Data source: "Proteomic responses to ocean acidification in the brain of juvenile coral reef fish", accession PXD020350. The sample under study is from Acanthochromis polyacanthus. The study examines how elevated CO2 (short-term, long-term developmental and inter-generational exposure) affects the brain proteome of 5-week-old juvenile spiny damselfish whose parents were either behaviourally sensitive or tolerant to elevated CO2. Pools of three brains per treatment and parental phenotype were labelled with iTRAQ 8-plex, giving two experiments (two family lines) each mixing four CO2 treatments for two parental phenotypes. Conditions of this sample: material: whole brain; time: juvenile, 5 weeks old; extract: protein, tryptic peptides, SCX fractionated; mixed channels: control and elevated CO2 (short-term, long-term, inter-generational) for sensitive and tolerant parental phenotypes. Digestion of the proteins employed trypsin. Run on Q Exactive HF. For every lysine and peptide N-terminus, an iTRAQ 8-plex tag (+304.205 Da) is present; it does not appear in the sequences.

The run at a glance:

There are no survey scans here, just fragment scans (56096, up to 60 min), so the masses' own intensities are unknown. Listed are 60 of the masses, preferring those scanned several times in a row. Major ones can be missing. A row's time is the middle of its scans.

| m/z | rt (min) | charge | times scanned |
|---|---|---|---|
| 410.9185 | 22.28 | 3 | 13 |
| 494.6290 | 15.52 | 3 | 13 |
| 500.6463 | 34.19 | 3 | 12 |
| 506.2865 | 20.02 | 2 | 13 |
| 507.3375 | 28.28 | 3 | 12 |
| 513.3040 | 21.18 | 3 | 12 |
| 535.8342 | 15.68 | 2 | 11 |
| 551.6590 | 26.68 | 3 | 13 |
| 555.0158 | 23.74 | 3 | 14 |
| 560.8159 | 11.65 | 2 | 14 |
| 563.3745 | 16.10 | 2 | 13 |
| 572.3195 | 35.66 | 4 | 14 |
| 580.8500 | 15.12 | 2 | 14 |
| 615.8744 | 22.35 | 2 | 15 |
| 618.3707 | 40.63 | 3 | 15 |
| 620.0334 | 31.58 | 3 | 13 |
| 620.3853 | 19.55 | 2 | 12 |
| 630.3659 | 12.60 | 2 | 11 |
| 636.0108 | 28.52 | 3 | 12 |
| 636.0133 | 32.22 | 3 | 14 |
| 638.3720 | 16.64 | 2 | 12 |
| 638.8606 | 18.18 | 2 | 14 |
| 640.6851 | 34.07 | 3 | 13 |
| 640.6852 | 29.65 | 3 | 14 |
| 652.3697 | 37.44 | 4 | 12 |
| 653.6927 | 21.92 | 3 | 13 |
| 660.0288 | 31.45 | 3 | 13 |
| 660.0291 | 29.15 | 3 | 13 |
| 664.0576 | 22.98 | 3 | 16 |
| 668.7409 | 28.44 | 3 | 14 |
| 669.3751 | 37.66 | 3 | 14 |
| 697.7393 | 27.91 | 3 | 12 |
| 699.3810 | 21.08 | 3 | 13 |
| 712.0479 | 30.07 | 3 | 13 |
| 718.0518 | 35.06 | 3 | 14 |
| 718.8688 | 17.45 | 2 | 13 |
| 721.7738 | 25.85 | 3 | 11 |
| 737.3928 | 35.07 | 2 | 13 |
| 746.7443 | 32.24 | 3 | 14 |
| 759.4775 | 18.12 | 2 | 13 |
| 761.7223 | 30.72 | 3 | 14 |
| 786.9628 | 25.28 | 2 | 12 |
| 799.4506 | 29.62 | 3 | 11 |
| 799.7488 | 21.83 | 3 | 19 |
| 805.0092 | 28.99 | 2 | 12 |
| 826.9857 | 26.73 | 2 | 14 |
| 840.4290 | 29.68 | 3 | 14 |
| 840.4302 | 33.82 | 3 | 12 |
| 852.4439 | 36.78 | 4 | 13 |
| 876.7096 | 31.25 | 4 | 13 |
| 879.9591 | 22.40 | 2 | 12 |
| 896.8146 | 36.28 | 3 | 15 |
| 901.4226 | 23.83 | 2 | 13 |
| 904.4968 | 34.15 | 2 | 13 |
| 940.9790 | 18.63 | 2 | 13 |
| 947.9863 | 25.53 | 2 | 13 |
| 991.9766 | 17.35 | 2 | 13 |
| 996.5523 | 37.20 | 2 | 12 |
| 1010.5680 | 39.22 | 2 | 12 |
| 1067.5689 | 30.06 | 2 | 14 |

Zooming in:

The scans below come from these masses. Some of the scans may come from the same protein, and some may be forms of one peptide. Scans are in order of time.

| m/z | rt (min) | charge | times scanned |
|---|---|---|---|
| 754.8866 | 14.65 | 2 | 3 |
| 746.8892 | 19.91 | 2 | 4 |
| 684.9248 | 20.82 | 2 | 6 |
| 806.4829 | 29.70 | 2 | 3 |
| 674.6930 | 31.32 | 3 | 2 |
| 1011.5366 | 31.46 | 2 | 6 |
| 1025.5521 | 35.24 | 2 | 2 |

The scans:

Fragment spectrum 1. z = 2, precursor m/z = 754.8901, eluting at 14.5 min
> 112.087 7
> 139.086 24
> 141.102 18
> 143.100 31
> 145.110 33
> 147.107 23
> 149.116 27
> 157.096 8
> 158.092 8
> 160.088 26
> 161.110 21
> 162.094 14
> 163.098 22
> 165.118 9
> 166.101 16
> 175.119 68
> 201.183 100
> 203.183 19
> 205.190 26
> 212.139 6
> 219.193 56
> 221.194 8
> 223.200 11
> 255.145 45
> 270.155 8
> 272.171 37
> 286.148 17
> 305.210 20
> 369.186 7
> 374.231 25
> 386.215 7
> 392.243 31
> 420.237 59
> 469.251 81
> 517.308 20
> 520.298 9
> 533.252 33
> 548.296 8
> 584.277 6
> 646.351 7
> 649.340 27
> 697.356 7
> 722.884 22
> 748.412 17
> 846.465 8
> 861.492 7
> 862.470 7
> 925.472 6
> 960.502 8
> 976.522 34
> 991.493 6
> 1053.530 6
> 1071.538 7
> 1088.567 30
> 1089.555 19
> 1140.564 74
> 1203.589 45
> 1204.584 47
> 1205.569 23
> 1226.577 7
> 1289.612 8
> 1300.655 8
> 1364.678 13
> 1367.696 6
Annotation: y1 (175.12), y2 (272.17), y3 (386.22), y4 (533.25), b1 (392.24), b2 (520.30), b3 (649.34), b4 (748.41), b5 (861.49), b6 (976.52), y1-NH3 (158.09), y2-NH3 (255.15), y3-NH3 (369.19), y4-CH4SO (469.25), y5-CH4SO (584.28), y6-CH4SO (697.36), y8-CH4SO (925.47), y9-CH4SO (1053.53), precursor-CH4SO 2+ (722.88), imm(R-NH3) (112.09), tag ion (305.21)
Assignment: SQEVLDM(+15.99)NPR
Match confidence: 0.99
Apparently also in the isolation window: DQNTVETLQR (2+), giving y4 (517.31), b2 (548.30), y5 (646.35), y7 (846.47), y8 (960.50), b6 (991.49), y9 (1088.57)

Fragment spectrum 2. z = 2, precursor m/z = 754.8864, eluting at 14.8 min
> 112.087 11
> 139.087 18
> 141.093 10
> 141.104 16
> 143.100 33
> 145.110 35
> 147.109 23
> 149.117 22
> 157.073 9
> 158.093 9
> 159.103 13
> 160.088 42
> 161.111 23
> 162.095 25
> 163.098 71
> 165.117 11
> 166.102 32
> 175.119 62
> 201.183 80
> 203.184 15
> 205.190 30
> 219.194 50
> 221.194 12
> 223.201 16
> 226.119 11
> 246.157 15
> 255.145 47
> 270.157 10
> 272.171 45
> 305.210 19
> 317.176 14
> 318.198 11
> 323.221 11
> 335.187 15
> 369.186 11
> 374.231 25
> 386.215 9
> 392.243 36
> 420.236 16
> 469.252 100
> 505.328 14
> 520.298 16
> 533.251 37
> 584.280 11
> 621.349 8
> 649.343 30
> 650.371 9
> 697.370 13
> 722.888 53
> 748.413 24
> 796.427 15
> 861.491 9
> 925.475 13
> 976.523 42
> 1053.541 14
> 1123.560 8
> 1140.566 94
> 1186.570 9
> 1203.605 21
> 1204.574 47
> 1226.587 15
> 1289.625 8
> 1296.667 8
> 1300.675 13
Same precursor as scan 1 and at about the same time. Shared peaks include scan 1's b3, b4, b5, b6, y1, y2, y3 and y4.
Annotation: y1 (175.12), y2 (272.17), y3 (386.22), y4 (533.25), b1 (392.24), b2 (520.30), b3 (649.34), b4 (748.41), b5 (861.49), b6 (976.52), b7 (1123.56), y1-NH3 (158.09), y2-NH3 (255.15), y3-NH3 (369.19), y4-CH4SO (469.25), y5-CH4SO (584.28), y7-CH4SO (796.43), y8-CH4SO (925.48), a3 (621.35), precursor-CH4SO 2+ (722.89), imm(R-NH3) (112.09), tag ion (305.21)
Assignment: SQEVLDM(+15.99)NPR
Match confidence: 0.99

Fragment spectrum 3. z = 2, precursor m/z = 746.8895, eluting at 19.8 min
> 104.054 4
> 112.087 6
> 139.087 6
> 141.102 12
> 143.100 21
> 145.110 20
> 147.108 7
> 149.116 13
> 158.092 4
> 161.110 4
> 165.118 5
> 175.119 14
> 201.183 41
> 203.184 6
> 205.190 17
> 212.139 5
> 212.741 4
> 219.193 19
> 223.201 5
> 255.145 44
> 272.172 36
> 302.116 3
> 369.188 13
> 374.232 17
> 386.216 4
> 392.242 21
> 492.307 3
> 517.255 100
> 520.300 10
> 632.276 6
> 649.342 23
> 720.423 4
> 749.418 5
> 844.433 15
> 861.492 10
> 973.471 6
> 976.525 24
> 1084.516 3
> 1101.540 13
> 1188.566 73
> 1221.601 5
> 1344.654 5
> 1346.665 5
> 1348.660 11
Compared with scan 2, the neutral mass is about 15.99 Da lighter. The peaks in common include scan 2's b1, b2, b3, b5, b6, y1, y2 and y3. Shifted by that mass: scan 2's y4 to 517.26.
Annotation: y1 (175.12), y2 (272.17), y3 (386.22), y4 (517.26), y5 (632.28), y7 (844.43), y8 (973.47), y9 (1101.54), b1 (392.24), b2 (520.30), b3 (649.34), b5 (861.49), b6 (976.53), b8 (1221.60), y1-NH3 (158.09), y2-NH3 (255.15), y3-NH3 (369.19), y9-NH3 (1084.52), a2 (492.31), imm(M) (104.05), imm(R-NH3) (112.09)
Assignment: SQEVLDMNPR
Match confidence: 0.99

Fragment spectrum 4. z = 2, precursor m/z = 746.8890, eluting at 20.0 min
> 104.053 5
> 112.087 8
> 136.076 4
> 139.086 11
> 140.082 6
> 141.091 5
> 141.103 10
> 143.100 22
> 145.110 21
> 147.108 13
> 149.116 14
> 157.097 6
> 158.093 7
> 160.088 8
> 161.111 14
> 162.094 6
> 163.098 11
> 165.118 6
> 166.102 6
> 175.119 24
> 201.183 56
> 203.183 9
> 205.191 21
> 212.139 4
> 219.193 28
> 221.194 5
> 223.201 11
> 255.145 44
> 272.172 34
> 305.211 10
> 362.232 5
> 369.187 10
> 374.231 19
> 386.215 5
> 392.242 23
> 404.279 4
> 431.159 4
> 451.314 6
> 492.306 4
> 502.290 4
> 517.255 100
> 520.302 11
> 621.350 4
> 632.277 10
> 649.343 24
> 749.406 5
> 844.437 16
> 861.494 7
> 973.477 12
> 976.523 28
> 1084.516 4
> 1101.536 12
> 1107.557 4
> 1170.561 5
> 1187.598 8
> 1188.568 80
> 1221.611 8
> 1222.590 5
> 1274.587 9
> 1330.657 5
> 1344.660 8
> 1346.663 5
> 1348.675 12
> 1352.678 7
Same precursor as scan 3 and at about the same time. Recurring here: scan 3's y1, y2, y3, y4, y5, y7, y8 and y9.
Annotation: y1 (175.12), y2 (272.17), y3 (386.22), y4 (517.26), y5 (632.28), y7 (844.44), y8 (973.48), y9 (1101.54), b1 (392.24), b2 (520.30), b3 (649.34), b5 (861.49), b6 (976.52), b7 (1107.56), b8 (1221.61), y1-NH3 (158.09), y2-NH3 (255.15), y3-NH3 (369.19), y9-NH3 (1084.52), b2-H2O (502.29), a2 (492.31), a3 (621.35), imm(M) (104.05), imm(R-NH3) (112.09), tag ion (305.21)
Assignment: SQEVLDMNPR
Match confidence: 0.99

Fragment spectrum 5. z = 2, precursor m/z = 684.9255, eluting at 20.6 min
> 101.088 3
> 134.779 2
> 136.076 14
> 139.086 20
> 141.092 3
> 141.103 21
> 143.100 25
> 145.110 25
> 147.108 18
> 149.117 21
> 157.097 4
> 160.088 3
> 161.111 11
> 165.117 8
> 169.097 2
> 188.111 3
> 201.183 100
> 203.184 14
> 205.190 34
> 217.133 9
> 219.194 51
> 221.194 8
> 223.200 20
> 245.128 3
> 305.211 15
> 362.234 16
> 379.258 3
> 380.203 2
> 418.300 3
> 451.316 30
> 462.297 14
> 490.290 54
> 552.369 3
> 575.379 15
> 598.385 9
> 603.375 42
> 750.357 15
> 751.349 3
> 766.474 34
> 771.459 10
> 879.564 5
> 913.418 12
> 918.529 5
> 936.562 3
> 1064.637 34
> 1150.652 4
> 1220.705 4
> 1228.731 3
Annotation: y1 (451.32), y2 (598.39), y4 (766.47), y5 (879.56), b1 (362.23), b2 (490.29), b3 (603.38), b5 (771.46), b6 (918.53), a2 (462.30), a3 (575.38), tag ion (305.21)
Assignment: GQLPAFK
Match confidence: 0.98

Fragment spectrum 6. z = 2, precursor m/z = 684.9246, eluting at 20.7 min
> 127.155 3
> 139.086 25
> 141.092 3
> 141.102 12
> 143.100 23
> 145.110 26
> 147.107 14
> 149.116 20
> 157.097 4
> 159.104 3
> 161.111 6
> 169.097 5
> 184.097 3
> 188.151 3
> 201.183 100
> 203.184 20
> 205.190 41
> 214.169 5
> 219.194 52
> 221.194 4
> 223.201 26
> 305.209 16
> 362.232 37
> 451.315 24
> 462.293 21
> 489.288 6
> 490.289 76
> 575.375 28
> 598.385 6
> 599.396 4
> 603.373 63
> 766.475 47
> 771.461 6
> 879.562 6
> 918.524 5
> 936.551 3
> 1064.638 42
The same precursor as scan 5 and at about the same time. Recurring here: that scan's b2, b3, b5, b6, y1, y2, y4 and y5.
Annotation: y1 (451.32), y2 (598.39), y4 (766.48), y5 (879.56), b1 (362.23), b2 (490.29), b3 (603.37), b5 (771.46), b6 (918.52), a2 (462.29), a3 (575.38), int. PA-CO (141.10), int. PA (169.10), tag ion (305.21)
Assignment: GQLPAFK
Match confidence: 0.98

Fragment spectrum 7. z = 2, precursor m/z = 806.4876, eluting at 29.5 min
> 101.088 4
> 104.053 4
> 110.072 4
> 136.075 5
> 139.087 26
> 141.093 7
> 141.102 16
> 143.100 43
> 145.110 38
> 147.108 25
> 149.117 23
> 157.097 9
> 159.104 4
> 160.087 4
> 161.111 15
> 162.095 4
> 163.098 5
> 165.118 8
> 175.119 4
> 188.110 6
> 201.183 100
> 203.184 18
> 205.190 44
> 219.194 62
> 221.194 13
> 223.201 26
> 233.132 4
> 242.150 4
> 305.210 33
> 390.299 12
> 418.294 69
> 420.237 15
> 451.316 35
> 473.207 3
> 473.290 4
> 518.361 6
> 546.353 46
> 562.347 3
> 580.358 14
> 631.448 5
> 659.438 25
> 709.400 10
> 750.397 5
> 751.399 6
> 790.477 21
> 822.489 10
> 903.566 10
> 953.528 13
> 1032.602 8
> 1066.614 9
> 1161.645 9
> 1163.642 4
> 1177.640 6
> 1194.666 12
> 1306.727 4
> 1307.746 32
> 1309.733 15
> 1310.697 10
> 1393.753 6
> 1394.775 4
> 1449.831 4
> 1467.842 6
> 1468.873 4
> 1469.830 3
Annotation: y1 (451.32), y2 (580.36), y3 (709.40), y4 (822.49), y5 (953.53), y6 (1066.61), y7 (1194.67), b1 (418.29), b2 (546.35), b3 (659.44), b4 (790.48), b5 (903.57), b6 (1032.60), b7 (1161.65), y2-H2O (562.35), y7-NH3 (1177.64), a1 (390.30), a2 (518.36), a3 (631.45), imm(M) (104.05), tag ion (305.21)
Assignment: IQIMLEEK
Match confidence: 0.90

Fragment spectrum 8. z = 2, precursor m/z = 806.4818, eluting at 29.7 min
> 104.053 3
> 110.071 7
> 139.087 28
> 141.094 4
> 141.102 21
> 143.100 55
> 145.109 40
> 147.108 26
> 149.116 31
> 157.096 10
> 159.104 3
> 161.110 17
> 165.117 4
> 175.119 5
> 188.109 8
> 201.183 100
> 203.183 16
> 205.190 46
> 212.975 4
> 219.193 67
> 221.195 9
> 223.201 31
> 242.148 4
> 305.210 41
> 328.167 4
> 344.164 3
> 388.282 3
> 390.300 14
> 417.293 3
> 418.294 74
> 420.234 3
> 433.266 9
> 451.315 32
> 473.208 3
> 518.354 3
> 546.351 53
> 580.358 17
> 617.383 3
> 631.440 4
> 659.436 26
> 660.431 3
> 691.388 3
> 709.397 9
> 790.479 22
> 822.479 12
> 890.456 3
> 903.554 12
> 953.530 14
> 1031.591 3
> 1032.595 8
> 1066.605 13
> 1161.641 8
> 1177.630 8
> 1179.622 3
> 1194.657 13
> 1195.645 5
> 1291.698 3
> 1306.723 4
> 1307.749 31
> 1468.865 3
Same precursor as scan 7 and at about the same time. Shared peaks include that scan's b7, y1, y2, y3, y4, y5, y6 and y7.
Annotation: y1 (451.32), y2 (580.36), y3 (709.40), y4 (822.48), y5 (953.53), y6 (1066.61), y7 (1194.66), b1 (418.29), b2 (546.35), b3 (659.44), b4 (790.48), b5 (903.55), b6 (1032.60), b7 (1161.64), y3-H2O (691.39), y7-NH3 (1177.63), a1 (390.30), a2 (518.35), a3 (631.44), imm(M) (104.05), tag ion (305.21)
Assignment: IQIMLEEK
Match confidence: 0.99

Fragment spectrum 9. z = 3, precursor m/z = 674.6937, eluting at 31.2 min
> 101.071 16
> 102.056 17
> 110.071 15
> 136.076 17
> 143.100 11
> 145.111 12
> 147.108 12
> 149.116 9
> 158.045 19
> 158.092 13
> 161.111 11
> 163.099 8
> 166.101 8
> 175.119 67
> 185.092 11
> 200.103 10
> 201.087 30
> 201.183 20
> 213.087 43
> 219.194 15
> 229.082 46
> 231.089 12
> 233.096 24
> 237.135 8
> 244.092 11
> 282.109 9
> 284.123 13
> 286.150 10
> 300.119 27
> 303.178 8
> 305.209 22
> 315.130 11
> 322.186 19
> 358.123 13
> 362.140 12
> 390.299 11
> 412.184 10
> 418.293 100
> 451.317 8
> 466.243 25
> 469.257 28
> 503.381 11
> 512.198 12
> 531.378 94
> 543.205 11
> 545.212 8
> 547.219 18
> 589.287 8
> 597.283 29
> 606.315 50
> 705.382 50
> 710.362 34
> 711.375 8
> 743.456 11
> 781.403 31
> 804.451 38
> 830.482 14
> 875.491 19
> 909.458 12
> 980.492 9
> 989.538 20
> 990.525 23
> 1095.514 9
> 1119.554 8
Annotation: y1 (175.12), y2 (303.18), y3 (466.24), y4 (597.28), y5 (710.36), y6 (781.40), y7 (909.46), y8 (980.49), y9 (1095.51), b1 (418.29), b2 (531.38), b4 (743.46), b5 (830.48), y1-NH3 (158.09), y2-NH3 (286.15), a1 (390.30), a2 (503.38), int. PDS-H2O (282.11), int. PDA (284.12), int. PDS (300.12), int. DAQ (315.13), int. PDAQ (412.18), int. PDSPD (512.20), imm(Q) (101.07), imm(Y) (136.08), tag ion (305.21)
Assignment: LIPDSPDAQALMYQR
Match confidence: 0.99

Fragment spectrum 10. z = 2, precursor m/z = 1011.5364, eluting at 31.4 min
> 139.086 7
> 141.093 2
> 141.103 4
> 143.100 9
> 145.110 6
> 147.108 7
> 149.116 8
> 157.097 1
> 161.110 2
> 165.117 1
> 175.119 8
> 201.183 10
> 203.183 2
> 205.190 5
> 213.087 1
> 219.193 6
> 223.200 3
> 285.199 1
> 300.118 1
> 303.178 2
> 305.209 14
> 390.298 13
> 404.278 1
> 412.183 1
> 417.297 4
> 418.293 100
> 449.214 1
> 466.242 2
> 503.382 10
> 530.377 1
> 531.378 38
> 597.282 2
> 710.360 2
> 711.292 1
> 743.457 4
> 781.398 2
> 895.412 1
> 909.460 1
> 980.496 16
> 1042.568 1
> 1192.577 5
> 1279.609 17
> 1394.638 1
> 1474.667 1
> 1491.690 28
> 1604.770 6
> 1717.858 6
The same neutral mass as scan 9, at another charge and at about the same time. The peaks in common include scan 9's y1, y2, y3, y4, y5, y6, y7 and y8.
Annotation: y1 (175.12), y2 (303.18), y3 (466.24), y4 (597.28), y5 (710.36), y6 (781.40), y7 (909.46), y8 (980.50), y10 (1192.58), y11 (1279.61), y12 (1394.64), y13 (1491.69), y14 (1604.77), b1 (418.29), b2 (531.38), b4 (743.46), b7 (1042.57), y3-NH3 (449.21), y13-NH3 (1474.67), a1 (390.30), a2 (503.38), int. PD (213.09), int. PDS (300.12), int. PDAQ (412.18), tag ion (305.21)
Assignment: LIPDSPDAQALMYQR
Match confidence: 0.99

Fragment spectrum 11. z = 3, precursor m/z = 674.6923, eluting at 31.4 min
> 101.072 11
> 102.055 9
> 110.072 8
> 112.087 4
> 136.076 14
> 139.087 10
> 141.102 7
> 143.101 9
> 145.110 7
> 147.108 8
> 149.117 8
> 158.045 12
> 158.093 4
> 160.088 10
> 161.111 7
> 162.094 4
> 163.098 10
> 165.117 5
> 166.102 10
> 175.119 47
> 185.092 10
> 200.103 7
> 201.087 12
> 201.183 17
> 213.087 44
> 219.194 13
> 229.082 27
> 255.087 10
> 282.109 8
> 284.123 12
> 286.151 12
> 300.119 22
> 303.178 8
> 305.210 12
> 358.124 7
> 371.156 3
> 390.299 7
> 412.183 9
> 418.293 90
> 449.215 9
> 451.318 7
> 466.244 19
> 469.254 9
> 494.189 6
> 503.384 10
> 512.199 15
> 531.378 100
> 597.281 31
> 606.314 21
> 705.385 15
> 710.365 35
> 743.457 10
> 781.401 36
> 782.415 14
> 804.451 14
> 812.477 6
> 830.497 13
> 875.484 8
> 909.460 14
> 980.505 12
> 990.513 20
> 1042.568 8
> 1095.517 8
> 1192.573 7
The same neutral mass as scan 10, at another charge and at about the same time. Shared peaks include scan 10's y2, y3, y4, y5, y6, y7, y8 and y10.
Annotation: y1 (175.12), y2 (303.18), y3 (466.24), y4 (597.28), y5 (710.37), y6 (781.40), y7 (909.46), y8 (980.51), y9 (1095.52), y10 (1192.57), b1 (418.29), b2 (531.38), b4 (743.46), b5 (830.50), b7 (1042.57), y1-NH3 (158.09), y2-NH3 (286.15), y3-NH3 (449.22), b5-H2O (812.48), a1 (390.30), a2 (503.38), int. SP (185.09), int. AQ (200.10), int. PD (213.09), int. PDS-H2O (282.11), int. PDA (284.12), int. PDS (300.12), int. SPDA (371.16), int. PDAQ (412.18), int. PDSPD (512.20), imm(Q) (101.07), imm(R-NH3) (112.09), imm(Y) (136.08), tag ion (305.21)
Assignment: LIPDSPDAQALMYQR
Match confidence: 0.99

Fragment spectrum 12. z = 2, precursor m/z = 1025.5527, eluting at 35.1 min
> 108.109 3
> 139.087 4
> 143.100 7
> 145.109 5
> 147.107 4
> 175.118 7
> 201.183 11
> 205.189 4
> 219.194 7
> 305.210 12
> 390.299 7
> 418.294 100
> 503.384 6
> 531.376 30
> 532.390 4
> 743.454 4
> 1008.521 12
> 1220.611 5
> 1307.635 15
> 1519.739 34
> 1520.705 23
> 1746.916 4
Annotation: y1 (175.12), y8 (1008.52), y10 (1220.61), y11 (1307.64), b1 (418.29), b2 (531.38), b4 (743.45), a1 (390.30), a2 (503.38), tag ion (305.21)
Assignment: LIPDSPDVQALMYQR
Match confidence: 0.90

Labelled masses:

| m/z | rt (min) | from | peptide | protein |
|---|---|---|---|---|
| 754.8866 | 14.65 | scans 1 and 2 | SQEVLDM(+15.99)NPR | Glutathione S-transferase rho (A0A3Q1GXP4) |
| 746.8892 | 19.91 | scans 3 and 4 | SQEVLDMNPR | Glutathione S-transferase rho (A0A3Q1GXP4) |
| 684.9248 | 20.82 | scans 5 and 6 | GQLPAFK | Glutathione S-transferase rho (A0A3Q1GXP4) |
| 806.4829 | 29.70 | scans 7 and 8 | IQIMLEEK | Glutathione S-transferase rho (A0A3Q1GXP4) |
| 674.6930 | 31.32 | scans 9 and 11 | LIPDSPDAQALMYQR | Glutathione S-transferase rho (A0A3Q1GXP4) |
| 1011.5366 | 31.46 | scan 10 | LIPDSPDAQALMYQR | Glutathione S-transferase rho (A0A3Q1GXP4) |
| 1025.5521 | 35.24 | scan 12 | LIPDSPDVQALMYQR | a variant or close relative of Glutathione S-transferase rho (A0A3Q1GXP4) |

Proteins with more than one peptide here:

- Scans 1, 2, 3, 4, 5, 6, 7, 8, 9, 10, 11 and 12: 5 peptides of Glutathione S-transferase rho (A0A3Q1GXP4) or of its close relatives.